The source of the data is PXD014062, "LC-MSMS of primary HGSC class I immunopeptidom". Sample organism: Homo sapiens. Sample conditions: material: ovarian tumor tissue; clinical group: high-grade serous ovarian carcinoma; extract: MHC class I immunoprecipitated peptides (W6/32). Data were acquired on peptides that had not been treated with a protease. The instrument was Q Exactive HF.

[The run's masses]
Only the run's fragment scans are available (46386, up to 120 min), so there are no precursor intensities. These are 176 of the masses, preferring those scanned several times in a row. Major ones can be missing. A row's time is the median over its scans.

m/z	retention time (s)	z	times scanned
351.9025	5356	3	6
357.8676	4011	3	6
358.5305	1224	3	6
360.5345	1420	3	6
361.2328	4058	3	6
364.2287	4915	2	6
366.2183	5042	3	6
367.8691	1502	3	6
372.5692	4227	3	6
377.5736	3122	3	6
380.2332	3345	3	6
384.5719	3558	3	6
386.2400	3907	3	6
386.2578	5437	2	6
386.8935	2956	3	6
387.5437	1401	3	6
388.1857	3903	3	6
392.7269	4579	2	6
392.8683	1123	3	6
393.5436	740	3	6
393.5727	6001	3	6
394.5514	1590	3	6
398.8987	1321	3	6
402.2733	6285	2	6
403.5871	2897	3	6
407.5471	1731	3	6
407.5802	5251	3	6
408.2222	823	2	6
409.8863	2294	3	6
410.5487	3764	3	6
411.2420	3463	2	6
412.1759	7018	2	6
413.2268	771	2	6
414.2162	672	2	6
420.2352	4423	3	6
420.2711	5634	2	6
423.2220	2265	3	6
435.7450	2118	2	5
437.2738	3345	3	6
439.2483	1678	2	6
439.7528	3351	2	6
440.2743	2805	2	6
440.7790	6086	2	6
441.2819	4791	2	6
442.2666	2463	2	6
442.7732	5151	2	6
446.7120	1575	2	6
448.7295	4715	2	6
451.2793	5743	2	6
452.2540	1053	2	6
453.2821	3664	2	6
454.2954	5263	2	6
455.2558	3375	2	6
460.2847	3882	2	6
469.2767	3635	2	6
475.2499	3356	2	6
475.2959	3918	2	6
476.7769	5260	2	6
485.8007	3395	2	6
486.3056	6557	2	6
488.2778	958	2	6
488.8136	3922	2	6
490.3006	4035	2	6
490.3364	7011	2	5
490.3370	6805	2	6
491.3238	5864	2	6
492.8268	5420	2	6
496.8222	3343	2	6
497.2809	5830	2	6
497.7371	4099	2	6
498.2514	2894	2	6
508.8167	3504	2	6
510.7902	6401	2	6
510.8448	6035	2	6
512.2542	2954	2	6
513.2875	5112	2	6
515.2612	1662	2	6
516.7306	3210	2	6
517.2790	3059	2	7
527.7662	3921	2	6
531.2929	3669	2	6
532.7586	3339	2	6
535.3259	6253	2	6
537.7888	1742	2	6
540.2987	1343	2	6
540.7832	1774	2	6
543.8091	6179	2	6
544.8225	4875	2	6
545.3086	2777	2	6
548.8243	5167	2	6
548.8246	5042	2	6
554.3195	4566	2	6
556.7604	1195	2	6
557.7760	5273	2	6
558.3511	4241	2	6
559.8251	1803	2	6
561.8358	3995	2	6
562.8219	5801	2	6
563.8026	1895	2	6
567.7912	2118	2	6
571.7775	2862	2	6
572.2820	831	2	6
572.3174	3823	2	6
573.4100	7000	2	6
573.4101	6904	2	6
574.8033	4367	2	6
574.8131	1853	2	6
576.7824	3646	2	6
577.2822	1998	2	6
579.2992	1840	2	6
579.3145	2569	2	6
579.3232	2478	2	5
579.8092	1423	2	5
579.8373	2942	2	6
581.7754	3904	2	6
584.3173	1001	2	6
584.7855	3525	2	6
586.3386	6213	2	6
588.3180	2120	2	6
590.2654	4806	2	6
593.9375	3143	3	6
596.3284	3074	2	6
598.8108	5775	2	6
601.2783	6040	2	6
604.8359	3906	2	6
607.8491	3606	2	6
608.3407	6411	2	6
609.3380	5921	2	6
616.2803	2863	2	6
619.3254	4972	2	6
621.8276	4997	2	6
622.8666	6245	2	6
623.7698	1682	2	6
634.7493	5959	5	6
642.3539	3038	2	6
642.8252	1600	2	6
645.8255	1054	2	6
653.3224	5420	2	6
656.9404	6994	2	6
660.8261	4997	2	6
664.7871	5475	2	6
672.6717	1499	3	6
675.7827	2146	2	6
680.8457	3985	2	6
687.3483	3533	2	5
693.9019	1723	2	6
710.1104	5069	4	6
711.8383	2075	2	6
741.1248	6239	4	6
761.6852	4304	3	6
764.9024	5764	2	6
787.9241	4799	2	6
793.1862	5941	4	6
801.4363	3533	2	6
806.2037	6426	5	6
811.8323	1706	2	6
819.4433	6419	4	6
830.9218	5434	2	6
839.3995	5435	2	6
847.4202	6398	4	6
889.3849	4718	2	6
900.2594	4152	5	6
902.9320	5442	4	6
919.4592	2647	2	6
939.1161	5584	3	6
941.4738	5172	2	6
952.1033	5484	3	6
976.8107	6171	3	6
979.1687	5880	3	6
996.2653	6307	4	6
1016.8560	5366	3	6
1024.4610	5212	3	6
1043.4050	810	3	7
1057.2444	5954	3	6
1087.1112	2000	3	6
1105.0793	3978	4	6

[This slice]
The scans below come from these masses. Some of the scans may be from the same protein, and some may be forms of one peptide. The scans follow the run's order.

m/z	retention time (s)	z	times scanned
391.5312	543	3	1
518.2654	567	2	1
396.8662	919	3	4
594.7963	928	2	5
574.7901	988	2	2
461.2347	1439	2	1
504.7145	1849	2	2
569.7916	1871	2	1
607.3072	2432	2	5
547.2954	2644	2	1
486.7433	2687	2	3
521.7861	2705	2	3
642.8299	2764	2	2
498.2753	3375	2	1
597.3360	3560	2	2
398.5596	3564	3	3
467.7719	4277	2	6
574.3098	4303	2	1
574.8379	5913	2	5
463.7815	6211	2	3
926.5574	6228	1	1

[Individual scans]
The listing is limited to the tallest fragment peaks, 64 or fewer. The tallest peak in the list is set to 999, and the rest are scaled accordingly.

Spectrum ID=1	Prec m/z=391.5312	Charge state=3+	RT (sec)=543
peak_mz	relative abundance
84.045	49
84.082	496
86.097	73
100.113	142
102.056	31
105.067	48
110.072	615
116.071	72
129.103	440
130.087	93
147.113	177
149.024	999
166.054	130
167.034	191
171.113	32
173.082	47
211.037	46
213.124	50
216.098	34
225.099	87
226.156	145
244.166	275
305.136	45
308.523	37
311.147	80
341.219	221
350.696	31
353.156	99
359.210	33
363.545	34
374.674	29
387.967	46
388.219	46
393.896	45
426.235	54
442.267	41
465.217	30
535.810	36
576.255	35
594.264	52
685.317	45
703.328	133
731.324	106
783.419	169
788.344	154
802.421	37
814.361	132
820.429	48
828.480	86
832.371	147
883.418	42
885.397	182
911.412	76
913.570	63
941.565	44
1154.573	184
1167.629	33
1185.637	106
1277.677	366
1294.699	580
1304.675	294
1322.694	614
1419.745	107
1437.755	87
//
Annotation:
110.072  imm H
84.082  imm K-NH3
129.103  y1-H2O
244.166  y2
341.219  y3
147.113  y1
832.371  b8
226.156  y2-H2O
703.328  a7
814.361  b8-H2O
731.324  b7
353.156  b3
130.087  y1-NH3
225.099  b2
911.412  b9-H2O
594.264  b6
213.124  y4-NH3^2+
84.045  imm Q-NH3
820.429  y8
442.267  y4
802.421  y8-H2O
576.255  b6-H2O
171.113  y3^2+
465.217  b9^2+
Sequence: HSQPSGHTPPK
How sure: 99%
Source protein: Mucin-16 (MUC16, Q8WXI7)

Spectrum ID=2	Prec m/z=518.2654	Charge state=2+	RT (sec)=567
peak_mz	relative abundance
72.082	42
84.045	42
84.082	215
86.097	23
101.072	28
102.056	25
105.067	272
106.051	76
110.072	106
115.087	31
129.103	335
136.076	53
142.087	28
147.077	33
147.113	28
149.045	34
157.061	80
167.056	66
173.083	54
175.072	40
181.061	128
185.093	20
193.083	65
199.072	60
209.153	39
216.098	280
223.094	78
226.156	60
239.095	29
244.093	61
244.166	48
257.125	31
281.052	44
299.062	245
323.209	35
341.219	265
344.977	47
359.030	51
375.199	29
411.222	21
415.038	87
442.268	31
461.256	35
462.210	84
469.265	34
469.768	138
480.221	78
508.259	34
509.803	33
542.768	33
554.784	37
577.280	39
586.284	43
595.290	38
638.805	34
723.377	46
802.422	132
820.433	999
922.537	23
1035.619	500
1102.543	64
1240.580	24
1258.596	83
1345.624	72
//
Against scan 1, this peptide measures about 137.06 Da lighter. Recurring here: that scan's y1, y2, y3, y4 and y8. Shifted by that mass: that scan's b3 to 216.098 (b2 here).
Annotation:
820.433  y8
129.103  y1-H2O
216.098  b2
341.219  y3
84.082  imm K-NH3
802.422  y8-H2O
110.072  imm H
480.221  internal-PSGHT
226.156  y2-H2O
199.072  b2-NH3
244.166  y2
723.377  y7
84.045  imm Q-NH3
323.209  y3-H2O
442.268  y4
101.072  imm Q
147.113  y1
Sequence: SQPSGHTPPK
How sure: 99%
Source protein: Mucin-16 (MUC16, Q8WXI7)

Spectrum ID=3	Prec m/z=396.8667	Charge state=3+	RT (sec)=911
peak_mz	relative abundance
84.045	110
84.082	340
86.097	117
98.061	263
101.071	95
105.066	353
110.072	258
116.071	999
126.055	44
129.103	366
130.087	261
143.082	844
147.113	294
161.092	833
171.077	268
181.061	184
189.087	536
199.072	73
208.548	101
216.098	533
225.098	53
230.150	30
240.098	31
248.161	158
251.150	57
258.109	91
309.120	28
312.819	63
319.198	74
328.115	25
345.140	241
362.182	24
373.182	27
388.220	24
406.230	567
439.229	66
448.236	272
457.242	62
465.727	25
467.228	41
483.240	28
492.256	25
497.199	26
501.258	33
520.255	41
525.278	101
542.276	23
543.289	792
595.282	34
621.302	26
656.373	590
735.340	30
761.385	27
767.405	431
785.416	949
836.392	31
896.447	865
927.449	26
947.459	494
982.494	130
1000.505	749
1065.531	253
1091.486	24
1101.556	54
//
Annotation:
116.071  y2-NH3^2+
785.416  y7
896.447  y8-NH3
161.092  a2
543.289  y5
1000.505  y9
656.373  y6
406.230  y4
189.087  b2
216.098  internal-SQ
767.405  y7-H2O
129.103  y1-H2O
84.082  imm K-NH3
147.113  y1
448.236  y8-H2O^2+
171.077  b2-H2O
130.087  y1-NH3
110.072  imm H
345.140  internal-SQE
248.161  y2
982.494  y9-H2O
86.097  imm L/I
84.045  imm E-H2O
525.278  y5-H2O
101.071  imm Q
258.109  b3-H2O
319.198  y3
457.242  y8^2+
251.150  internal-IH
1101.556  y10
225.098  internal-HS
467.228  internal-EIHS
230.150  y2-H2O
388.220  y4-H2O
542.276  y10-H2O^2+
Sequence: STSQEIHSATK
How sure: 99%
Source protein: Mucin-16 (MUC16, Q8WXI7)

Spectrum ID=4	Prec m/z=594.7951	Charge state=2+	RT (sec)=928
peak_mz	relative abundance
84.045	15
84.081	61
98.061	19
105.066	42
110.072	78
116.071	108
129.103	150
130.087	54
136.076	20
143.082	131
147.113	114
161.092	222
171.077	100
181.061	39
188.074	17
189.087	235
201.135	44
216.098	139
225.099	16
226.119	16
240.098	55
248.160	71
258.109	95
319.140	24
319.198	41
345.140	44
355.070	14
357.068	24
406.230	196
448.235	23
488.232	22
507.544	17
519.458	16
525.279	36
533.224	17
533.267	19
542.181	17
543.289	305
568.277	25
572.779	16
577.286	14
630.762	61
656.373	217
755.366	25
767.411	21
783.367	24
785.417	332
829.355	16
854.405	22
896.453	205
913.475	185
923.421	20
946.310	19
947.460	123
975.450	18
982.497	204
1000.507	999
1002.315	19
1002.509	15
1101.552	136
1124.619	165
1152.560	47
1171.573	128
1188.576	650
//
Same neutral mass as scan 3, at another charge and at about the same time. Shared peaks include scan 3's y2, y3, y4, y5, y6, y7, y9 and y10.
Annotation:
1000.507  y9
785.417  y7
543.289  y5
189.087  b2
161.092  a2
656.373  y6
896.453  y8-NH3
982.497  y9-H2O
406.230  y4
913.475  y8
129.103  y1-H2O
216.098  internal-SQ
1101.552  y10
147.113  y1
171.077  b2-H2O
258.109  b3-H2O
110.072  imm H
248.160  y2
84.081  imm K-NH3
130.087  y1-NH3
345.140  internal-SQE
319.198  y3
525.279  y5-H2O
755.366  a7
783.367  b7
448.235  y8-H2O^2+
767.411  y7-H2O
923.421  b9-H2O
533.224  b5
225.099  internal-HS
84.045  imm E-H2O
Sequence: STSQEIHSATK
How sure: 99%
Source protein: Mucin-16 (MUC16, Q8WXI7)

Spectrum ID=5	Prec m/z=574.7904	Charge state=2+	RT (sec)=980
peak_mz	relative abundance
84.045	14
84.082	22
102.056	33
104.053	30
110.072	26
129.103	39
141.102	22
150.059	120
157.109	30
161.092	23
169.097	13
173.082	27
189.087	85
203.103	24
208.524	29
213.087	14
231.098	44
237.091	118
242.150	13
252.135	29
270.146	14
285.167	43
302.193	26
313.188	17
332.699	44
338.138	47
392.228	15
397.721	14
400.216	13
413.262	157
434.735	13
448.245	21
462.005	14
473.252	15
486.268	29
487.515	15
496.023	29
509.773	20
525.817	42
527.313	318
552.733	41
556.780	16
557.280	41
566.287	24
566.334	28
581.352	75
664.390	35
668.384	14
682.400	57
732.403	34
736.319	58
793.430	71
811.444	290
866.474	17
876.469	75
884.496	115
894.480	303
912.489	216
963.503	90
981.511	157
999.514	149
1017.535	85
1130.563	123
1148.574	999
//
Annotation:
1148.574  precursor
894.480  b8-H2O
811.444  b7
912.489  b8
981.511  b9-H2O
413.262  b3
999.514  b9
150.059  y1
237.091  y2
884.496  a8
189.087  internal-TS
581.352  b5
793.430  b7-H2O
736.319  y7
682.400  b6
338.138  y3
231.098  internal-TE
332.699  b6-H2O^2+
285.167  b2
664.390  b6-H2O
102.056  imm E
104.053  imm M
252.135  internal-PAT-H2O
203.103  internal-TE-CO
161.092  internal-TS-CO
141.102  internal-PA-CO
84.082  imm K-NH3
84.045  imm E-H2O
270.146  internal-PAT
213.087  internal-TE-H2O
169.097  internal-PA
Sequence: RQKPATETSM
How sure: 99%
Source protein: Desmoglein-2 (DSG2, Q14126)

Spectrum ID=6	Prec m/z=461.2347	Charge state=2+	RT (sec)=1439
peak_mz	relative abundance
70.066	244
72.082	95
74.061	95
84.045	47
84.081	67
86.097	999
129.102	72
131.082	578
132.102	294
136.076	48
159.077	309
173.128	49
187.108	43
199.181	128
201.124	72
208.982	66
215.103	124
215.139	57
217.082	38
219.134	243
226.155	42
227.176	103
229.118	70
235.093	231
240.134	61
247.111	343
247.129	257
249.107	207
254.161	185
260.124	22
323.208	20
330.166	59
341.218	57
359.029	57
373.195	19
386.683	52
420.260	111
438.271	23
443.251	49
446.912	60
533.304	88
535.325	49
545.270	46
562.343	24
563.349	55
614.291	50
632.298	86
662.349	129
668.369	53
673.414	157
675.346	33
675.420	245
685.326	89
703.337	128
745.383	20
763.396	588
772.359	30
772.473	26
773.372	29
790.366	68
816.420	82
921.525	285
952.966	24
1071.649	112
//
Annotation:
86.097  imm L/I
763.396  y7
131.082  a2
159.077  b2
132.102  y1
219.134  y2
662.349  y6
703.337  b7
74.061  imm T
685.326  b7-H2O
533.304  y5
632.298  b6
816.420  y8-H2O
201.124  y2-H2O
790.366  b8
386.683  b8-H2O^2+
614.291  b6-H2O
84.045  imm E-H2O
545.270  b5
675.346  a7
772.359  b8-H2O
260.124  b3
745.383  y7-H2O
373.195  y7-H2O^2+
Sequence: SATERSASL
How sure: 99%
Source protein: Mucin-16 (MUC16, Q8WXI7)

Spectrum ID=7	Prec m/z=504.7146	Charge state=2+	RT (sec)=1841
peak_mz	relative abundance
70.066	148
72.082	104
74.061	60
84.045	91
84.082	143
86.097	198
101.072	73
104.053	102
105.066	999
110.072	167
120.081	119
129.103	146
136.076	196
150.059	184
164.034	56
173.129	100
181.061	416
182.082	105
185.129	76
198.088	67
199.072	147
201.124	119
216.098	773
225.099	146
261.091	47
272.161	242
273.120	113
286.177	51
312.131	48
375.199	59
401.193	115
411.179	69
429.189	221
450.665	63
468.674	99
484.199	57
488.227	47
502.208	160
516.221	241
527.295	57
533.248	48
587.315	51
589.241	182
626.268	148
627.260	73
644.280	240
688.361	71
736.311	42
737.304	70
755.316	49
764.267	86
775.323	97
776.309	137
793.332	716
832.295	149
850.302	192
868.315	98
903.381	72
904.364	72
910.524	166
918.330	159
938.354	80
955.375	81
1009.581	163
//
Annotation:
216.098  b2
793.332  y7
644.280  b6
429.189  internal-GFSH
150.059  y1
589.241  y5
110.072  imm H
502.208  y4
626.268  b6-H2O
199.072  b2-NH3
776.309  y7-NH3
120.081  imm F
273.120  b3
104.053  imm M
775.323  y7-H2O
84.045  imm Q-NH3
627.260  b6-NH3
101.072  imm Q
904.364  y8-NH3
903.381  y8-H2O
198.088  b2-H2O
484.199  y4-H2O
312.131  internal-SHS
261.091  y2-NH3
736.311  y6
Sequence: SQGFSHSQM
How sure: 99%
Source protein: Mucin-16 (MUC16, Q8WXI7)

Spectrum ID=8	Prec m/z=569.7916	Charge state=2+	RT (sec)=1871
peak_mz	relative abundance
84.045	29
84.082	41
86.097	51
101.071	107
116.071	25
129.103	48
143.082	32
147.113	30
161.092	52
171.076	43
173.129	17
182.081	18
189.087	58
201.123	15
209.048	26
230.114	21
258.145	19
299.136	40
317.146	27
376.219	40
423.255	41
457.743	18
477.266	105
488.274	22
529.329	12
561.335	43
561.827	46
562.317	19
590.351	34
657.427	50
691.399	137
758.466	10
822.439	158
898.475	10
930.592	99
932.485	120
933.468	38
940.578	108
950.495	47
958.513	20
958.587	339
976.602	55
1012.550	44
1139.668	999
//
Annotation:
822.439  y7
691.399  y6
932.485  y8-H2O
101.071  imm Q
477.266  y4
189.087  b2
161.092  a2
86.097  imm L/I
129.103  y1-H2O
950.495  y8
171.076  b2-H2O
84.082  imm K-NH3
376.219  y3
299.136  b3-H2O
933.468  y8-NH3
590.351  y5
147.113  y1
84.045  imm Q-NH3
317.146  b3
258.145  y2-NH3
Sequence: STQMTITTQK
How sure: 99%
Source protein: Mucin-16 (MUC16, Q8WXI7)
Likely also present: RIMKKTSLY/2 at m/z 570.33, with y1 182.081, b4 529.329, b5 657.427, b6 758.466, b8 958.587

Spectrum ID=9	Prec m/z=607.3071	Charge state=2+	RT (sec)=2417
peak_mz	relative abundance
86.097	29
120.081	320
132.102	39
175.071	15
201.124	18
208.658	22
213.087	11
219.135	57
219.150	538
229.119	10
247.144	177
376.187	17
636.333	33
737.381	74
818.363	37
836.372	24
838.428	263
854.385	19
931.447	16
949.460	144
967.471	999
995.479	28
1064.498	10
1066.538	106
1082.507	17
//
Annotation:
967.471  y9
219.150  a2
120.081  imm F
838.428  y8
247.144  b2
949.460  y9-H2O
1066.538  y10
737.381  y7
219.135  y2
132.102  y1
636.333  y6
86.097  imm L/I
995.479  b9
201.124  y2-H2O
376.187  b3
1082.507  b10
175.071  internal-SS
1064.498  b10-H2O
229.119  internal-VE
Sequence: FVETTRSSSSL
How sure: 99%
Source protein: Mucin-16 (MUC16, Q8WXI7)

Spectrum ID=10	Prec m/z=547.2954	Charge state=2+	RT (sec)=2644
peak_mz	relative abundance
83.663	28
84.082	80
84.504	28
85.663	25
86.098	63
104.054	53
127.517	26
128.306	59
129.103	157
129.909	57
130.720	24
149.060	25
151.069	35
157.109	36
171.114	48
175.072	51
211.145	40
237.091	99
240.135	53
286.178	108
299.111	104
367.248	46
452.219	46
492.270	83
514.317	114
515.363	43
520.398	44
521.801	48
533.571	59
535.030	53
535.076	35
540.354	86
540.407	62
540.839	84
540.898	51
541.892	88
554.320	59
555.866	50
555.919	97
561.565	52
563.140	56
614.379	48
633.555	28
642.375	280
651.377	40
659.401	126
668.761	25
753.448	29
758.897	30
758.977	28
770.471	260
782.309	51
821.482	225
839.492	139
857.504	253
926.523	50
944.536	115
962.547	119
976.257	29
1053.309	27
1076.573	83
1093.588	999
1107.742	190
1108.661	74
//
Annotation:
1093.588  precursor
642.375  b5
770.471  b6
857.504  b7
839.492  b7-H2O
944.536  b8
514.317  b4
237.091  y2
84.082  imm K-NH3
86.098  imm L/I
104.054  imm M
926.523  b8-H2O
614.379  a5
367.248  b3
452.219  y4
753.448  b6-NH3
Sequence: RPLFQKSSM
How sure: 99%
Source protein: Mucin-16 (MUC16, Q8WXI7)

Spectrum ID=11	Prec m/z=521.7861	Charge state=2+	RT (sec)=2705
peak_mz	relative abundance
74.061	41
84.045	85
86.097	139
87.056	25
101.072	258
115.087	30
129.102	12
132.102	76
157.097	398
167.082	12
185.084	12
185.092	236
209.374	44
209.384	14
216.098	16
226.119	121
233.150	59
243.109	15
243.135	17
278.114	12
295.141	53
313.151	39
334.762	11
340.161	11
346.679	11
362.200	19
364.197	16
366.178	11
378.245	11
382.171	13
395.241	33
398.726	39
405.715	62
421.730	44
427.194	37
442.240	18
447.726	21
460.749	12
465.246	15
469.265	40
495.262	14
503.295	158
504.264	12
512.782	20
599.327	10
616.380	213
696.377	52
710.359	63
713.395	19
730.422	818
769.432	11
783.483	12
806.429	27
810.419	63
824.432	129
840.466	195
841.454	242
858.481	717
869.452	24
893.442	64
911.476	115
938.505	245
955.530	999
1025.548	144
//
Annotation:
955.530  y8
730.422  y6
858.481  y7
157.097  a2
101.072  imm Q
938.505  y8-NH3
841.454  y7-NH3
185.092  b2
616.380  y5
840.466  y7-H2O
503.295  y4
86.097  imm L/I
226.119  internal-PQ
911.476  b8
84.045  imm Q-NH3
132.102  y1
810.419  b7
405.715  b7^2+
233.150  y2
295.141  b3-H2O
696.377  b6
74.061  imm T
469.265  y8-H2O^2+
313.151  b3
427.194  b4
87.056  imm N
447.726  b8-NH3^2+
512.782  precursor-H2O^2+
713.395  y6-NH3
216.098  internal-NT
243.109  internal-QN
167.082  b2-H2O
340.161  internal-PQN
Sequence: SPQNLRNTL
How sure: 99%
Source protein: Mucin-16 (MUC16, Q8WXI7)

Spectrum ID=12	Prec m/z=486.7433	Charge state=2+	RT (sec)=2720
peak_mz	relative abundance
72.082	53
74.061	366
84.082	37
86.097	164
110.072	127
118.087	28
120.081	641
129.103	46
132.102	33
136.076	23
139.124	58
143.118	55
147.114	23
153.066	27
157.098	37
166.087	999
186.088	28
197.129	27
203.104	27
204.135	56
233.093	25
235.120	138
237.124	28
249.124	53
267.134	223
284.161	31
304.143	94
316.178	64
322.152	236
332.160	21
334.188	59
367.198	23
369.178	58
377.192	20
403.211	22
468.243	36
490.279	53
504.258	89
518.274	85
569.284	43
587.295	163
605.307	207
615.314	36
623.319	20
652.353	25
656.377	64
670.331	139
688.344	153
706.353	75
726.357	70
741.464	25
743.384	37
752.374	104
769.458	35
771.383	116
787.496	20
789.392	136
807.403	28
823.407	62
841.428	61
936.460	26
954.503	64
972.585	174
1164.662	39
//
Annotation:
166.087  y1
120.081  imm F
74.061  imm T
322.152  b3
267.134  y2
605.307  b6
587.295  b6-H2O
688.344  b7-H2O
235.120  internal-PH
789.392  b8-H2O
110.072  imm H
304.143  b3-H2O
518.274  b5
706.353  b7
334.188  internal-HPV
249.124  y2-H2O
72.082  imm V
490.279  a5
157.098  a2
284.161  internal-PVS
807.403  b8
197.129  internal-PV
203.104  internal-TT
Sequence: SPHPVSTTF
How sure: 99%
Source protein: Mucin-16 (MUC16, Q8WXI7)

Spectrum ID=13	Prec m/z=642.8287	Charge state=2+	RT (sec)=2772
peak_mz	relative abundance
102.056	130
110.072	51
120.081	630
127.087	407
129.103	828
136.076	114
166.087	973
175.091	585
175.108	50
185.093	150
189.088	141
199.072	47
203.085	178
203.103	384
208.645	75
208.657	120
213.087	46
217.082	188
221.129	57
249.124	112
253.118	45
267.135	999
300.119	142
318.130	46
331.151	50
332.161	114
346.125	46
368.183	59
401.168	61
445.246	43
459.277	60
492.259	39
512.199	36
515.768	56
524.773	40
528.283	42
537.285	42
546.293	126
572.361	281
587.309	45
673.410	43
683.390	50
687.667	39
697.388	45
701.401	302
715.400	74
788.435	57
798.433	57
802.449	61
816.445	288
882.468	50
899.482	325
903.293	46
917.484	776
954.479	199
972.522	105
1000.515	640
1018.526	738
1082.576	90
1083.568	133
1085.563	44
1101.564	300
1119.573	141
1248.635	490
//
Annotation:
267.135  y2
166.087  y1
917.484  b8
1018.526  b9
1000.515  b9-H2O
120.081  imm F
175.091  a2
203.103  internal-TT
701.401  b6
1101.564  b10-H2O
572.361  b5
954.479  y8
217.082  internal-ES
203.085  b2
185.093  internal-TT-H2O
300.119  internal-SET-H2O
189.088  internal-ES-CO
1119.573  b10
102.056  imm E
249.124  y2-H2O
1082.576  y9
459.277  b4
368.183  y3
788.435  b7
175.108  internal-TT-CO
683.390  b6-H2O
199.072  internal-ES-H2O
346.125  internal-ESE
318.130  internal-SET
673.410  a6
Sequence: AMKKIESETTF
How sure: 99%
Source protein: Mucin-16 (MUC16, Q8WXI7)

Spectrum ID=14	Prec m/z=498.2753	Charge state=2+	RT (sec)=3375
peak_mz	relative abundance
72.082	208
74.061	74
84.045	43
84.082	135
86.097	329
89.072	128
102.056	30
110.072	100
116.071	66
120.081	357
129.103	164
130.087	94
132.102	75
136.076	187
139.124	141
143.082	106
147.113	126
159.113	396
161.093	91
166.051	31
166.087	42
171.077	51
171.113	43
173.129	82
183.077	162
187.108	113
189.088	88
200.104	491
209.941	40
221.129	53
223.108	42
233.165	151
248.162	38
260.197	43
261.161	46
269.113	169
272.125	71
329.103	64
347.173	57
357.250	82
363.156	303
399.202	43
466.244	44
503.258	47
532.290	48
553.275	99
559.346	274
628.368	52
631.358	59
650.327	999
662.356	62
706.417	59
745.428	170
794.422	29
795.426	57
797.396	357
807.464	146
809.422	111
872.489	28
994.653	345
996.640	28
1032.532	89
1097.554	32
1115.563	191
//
Annotation:
120.081  imm F
86.097  imm L/I
559.346  y5
129.103  y1-H2O
807.464  y7
84.082  imm K-NH3
147.113  y1
130.087  y1-NH3
161.093  a2
189.088  b2
74.061  imm T
272.125  b3-H2O
706.417  y6
171.077  b2-H2O
248.162  y2
Sequence: STTFPTLTK
How sure: 99%
Source protein: Mucin-16 (MUC16, Q8WXI7)

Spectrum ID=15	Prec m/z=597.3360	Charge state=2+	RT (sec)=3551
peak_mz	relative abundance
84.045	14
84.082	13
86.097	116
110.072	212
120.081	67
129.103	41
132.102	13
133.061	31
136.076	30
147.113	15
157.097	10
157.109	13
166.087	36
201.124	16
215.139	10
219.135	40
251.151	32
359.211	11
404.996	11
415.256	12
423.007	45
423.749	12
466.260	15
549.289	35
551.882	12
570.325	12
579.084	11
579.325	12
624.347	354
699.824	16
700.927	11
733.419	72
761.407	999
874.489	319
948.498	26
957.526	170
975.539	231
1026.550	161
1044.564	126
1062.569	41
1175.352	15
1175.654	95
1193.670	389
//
Annotation:
761.407  b7
1193.670  precursor
624.347  b6
874.489  b8
975.539  b9
110.072  imm H
957.526  b9-H2O
1044.564  b10-H2O
86.097  imm L/I
1062.569  b10
219.135  y2
251.151  internal-HL
201.124  y2-H2O
132.102  y1
570.325  y5
415.256  y4-H2O
215.139  internal-LT
Sequence: RPSSPVHLTSL
How sure: 99%
Source protein: Mucin-16 (MUC16, Q8WXI7)

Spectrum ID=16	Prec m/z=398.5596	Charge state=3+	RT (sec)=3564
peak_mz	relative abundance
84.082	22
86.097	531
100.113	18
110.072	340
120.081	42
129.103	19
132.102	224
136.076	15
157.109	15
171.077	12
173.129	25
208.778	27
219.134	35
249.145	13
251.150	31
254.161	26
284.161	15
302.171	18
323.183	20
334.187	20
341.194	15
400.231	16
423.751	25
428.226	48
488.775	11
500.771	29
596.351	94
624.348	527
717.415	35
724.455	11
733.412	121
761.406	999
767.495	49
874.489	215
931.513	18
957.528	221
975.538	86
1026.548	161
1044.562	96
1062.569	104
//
Same neutral mass as scan 15, at another charge and at about the same time. Shared peaks include that scan's b6, b7, b8, b9, b10, y1 and y2.
Annotation:
761.406  b7
86.097  imm L/I
624.348  b6
110.072  imm H
132.102  y1
957.528  b9-H2O
874.489  b8
733.412  a7
1062.569  b10
1044.562  b10-H2O
596.351  a6
975.538  b9
428.226  b4
219.134  y2
251.150  internal-HL
254.161  b2
323.183  b3-H2O
334.187  internal-PVH
302.171  y3-H2O
400.231  a4
341.194  b3
284.161  internal-SPV
Sequence: RPSSPVHLTSL
How sure: 99%
Source protein: Mucin-16 (MUC16, Q8WXI7)

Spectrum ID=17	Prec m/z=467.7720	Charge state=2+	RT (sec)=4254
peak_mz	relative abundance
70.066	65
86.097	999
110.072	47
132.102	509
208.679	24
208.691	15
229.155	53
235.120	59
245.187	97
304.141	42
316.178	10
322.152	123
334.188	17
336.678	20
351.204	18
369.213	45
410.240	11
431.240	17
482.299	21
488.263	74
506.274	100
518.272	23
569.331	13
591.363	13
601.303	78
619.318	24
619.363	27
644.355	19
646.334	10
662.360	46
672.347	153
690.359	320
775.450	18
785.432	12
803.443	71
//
Annotation:
86.097  imm L/I
132.102  y1
690.359  b7
672.347  b7-H2O
322.152  b3
245.187  y2
803.443  b8
70.066  imm P
235.120  internal-PH
110.072  imm H
662.360  a7
369.213  internal-PVTA
304.141  b3-H2O
619.318  b6
518.272  b5
482.299  internal-PVTAL
336.678  b7-H2O^2+
775.450  a8
431.240  internal-PHPV
334.188  internal-HPV
785.432  b8-H2O
Sequence: SPHPVTALL
How sure: 99%
Source protein: Mucin-16 (MUC16, Q8WXI7)

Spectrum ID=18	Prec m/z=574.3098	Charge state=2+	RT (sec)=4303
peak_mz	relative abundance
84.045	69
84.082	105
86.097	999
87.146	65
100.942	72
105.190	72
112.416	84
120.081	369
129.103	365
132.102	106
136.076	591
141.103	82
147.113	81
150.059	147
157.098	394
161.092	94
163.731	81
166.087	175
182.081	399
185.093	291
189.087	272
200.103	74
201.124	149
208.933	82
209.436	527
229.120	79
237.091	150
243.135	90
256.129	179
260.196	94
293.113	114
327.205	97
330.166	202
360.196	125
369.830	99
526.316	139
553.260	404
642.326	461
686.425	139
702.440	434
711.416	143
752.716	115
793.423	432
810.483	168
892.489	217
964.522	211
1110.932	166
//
Annotation:
86.097  imm L/I
793.423  y7
157.098  a2
185.093  b2
892.489  y8
256.129  b3
810.483  b8
237.091  y2
150.059  y1
711.416  b7
Sequence: SPAVSRLVTSM
How sure: 99%
Source protein: Mucin-16 (MUC16, Q8WXI7)

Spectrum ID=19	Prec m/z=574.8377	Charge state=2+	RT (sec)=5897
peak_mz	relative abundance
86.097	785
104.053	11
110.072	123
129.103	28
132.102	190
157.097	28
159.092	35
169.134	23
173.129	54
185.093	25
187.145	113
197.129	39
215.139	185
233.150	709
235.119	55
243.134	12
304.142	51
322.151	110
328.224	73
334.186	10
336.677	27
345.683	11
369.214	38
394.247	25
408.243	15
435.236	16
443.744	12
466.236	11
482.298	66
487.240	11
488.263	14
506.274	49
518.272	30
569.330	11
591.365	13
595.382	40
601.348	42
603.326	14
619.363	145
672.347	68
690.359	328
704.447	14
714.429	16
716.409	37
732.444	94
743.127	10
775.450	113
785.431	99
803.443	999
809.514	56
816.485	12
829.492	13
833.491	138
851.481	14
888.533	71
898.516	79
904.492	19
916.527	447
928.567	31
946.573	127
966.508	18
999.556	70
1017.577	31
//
Against scan 17, this peptide measures about 214.13 Da heavier. Recurring here: scan 17's b3, b5, b7, b8 and y1.
Annotation:
803.443  b8
86.097  imm L/I
233.150  y2
916.527  b9
690.359  b7
132.102  y1
215.139  y2-H2O
946.573  y9-H2O
110.072  imm H
775.450  a8
322.151  b3
785.431  b8-H2O
898.516  b9-H2O
328.224  y3-H2O
888.533  a9
999.556  b10-H2O
672.347  b7-H2O
482.298  internal-PVTAL
809.514  y8-H2O
235.119  internal-PH
304.142  b3-H2O
595.382  internal-PVTALL
197.129  internal-PV
369.214  internal-PVTA
1017.577  b10
518.272  b5
157.097  a2
336.677  b7-H2O^2+
185.093  b2
169.134  internal-PV-CO
435.236  internal-HPVT
603.326  internal-PHPVTA
345.683  b7^2+
334.186  internal-HPV
Sequence: SPHPVTALLTL
How sure: 99%
Source protein: Mucin-16 (MUC16, Q8WXI7)

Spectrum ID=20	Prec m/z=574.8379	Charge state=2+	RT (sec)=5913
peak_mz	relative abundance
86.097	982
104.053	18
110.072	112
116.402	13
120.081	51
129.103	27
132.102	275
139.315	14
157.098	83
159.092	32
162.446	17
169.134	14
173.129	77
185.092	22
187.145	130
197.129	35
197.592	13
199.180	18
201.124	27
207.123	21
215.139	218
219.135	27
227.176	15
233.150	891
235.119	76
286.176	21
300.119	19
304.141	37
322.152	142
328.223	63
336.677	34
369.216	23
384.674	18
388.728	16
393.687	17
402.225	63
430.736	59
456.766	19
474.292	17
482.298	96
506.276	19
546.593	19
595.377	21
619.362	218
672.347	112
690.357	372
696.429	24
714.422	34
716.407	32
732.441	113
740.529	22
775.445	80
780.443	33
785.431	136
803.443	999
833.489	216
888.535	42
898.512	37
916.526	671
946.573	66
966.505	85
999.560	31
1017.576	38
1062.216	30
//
The same precursor as scan 19 and at about the same time. The peaks in common include scan 19's b2, b3, b7, b8, b9, b10, y1 and y2.
Annotation:
803.443  b8
86.097  imm L/I
233.150  y2
916.526  b9
690.357  b7
132.102  y1
215.139  y2-H2O
322.152  b3
785.431  b8-H2O
672.347  b7-H2O
110.072  imm H
482.298  internal-PVTAL
157.098  a2
775.445  a8
173.129  internal-VT-CO
235.119  internal-PH
946.573  y9-H2O
328.223  y3-H2O
402.225  b8^2+
888.535  a9
1017.576  b10
898.512  b9-H2O
304.141  b3-H2O
197.129  internal-PV
336.677  b7-H2O^2+
999.560  b10-H2O
201.124  internal-VT
369.216  internal-PVTA
185.092  b2
207.123  internal-PH-CO
286.176  internal-TAL
199.180  internal-LL-CO
227.176  internal-LL
169.134  internal-PV-CO
Sequence: SPHPVTALLTL
How sure: 99%
Source protein: Mucin-16 (MUC16, Q8WXI7)

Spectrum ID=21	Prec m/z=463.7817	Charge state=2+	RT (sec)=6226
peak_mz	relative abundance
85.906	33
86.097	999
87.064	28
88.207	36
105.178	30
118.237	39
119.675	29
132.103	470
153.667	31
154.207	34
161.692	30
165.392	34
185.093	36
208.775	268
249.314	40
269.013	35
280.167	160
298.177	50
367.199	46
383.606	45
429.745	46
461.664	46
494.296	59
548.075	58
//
Annotation:
86.097  imm L/I
132.103  y1
280.167  b3-H2O
494.296  b5
298.177  b3
185.093  b2
Sequence: SPLPVTSLL
How sure: 50%
Next best: SPLPVTSLI (prob. 50%)
The sequence fits with Ile and with Leu.
Source protein: Mucin-16 (MUC16, Q8WXI7)

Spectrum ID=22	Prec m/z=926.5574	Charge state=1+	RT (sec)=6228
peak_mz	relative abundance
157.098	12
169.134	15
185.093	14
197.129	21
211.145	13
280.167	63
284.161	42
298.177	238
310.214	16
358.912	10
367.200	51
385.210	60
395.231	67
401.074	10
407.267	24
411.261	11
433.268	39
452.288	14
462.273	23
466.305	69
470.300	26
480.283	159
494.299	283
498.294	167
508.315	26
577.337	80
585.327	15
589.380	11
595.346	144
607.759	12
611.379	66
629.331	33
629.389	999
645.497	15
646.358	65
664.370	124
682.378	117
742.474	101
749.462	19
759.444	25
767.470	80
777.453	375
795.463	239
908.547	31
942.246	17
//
Annotation:
629.389  y6
777.453  b8-H2O
494.299  b5
795.463  b8
298.177  b3
498.294  internal-PVTSL
595.346  b6
664.370  b7-H2O
682.378  b7
742.474  y7
767.470  a8
577.337  b6-H2O
466.305  a5
395.231  b4
611.379  y6-H2O
385.210  internal-PVTS
433.268  y4
908.547  precursor-H2O
508.315  internal-PLPVT
407.267  internal-PLPV
197.129  internal-PV
310.214  internal-LPV
169.134  internal-PV-CO
185.093  b2
211.145  internal-PL
157.098  a2
411.261  internal-LPVT
Sequence: SPLPVTSLL
How sure: 50%
Next best: SPLPVTSLI (prob. 50%)
The sequence fits with Ile and with Leu.
Source protein: Mucin-16 (MUC16, Q8WXI7)

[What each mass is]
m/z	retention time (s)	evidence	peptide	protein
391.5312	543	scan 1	HSQPSGHTPPK	MUC16
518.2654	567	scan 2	SQPSGHTPPK	MUC16
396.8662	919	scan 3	STSQEIHSATK	MUC16
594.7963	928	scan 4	STSQEIHSATK	MUC16
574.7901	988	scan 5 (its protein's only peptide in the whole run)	RQKPATETSM	DSG2 (rests on one peptide)
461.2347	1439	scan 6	SATERSASL	MUC16
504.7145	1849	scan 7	SQGFSHSQM	MUC16
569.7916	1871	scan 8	STQMTITTQK	MUC16
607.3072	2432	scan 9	FVETTRSSSSL	MUC16
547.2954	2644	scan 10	RPLFQKSSM	MUC16
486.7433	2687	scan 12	SPHPVSTTF	MUC16
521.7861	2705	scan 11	SPQNLRNTL	MUC16
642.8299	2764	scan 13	AMKKIESETTF	MUC16
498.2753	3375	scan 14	STTFPTLTK	MUC16
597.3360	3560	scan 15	RPSSPVHLTSL	MUC16
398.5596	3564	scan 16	RPSSPVHLTSL	MUC16
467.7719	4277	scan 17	SPHPVTALL	MUC16
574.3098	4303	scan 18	SPAVSRLVTSM	MUC16
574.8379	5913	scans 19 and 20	SPHPVTALLTL	MUC16
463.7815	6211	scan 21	SPLPVTSLL (I or L uncertain)	MUC16
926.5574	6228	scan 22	SPLPVTSLL (I or L uncertain)	MUC16

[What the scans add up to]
- Scans 1, 2, 3, 4, 6, 7, 8, 9, 10, 11, 12, 13, 14, 15, 16, 17, 18, 19, 20, 21 and 22: 17 peptides of Mucin-16 (MUC16, Q8WXI7). These scans cover residues 6032-6042, 6275-6283, 6352-6362, 6534-6544, 7122-7130, 7698-7706, 7938-7946, 8586-8596, 8721-8729, 9008-9018, 9720-9730, 9951-9960, 10664-10672, 10786-10796 and 14111-14119 of its 14507 residues.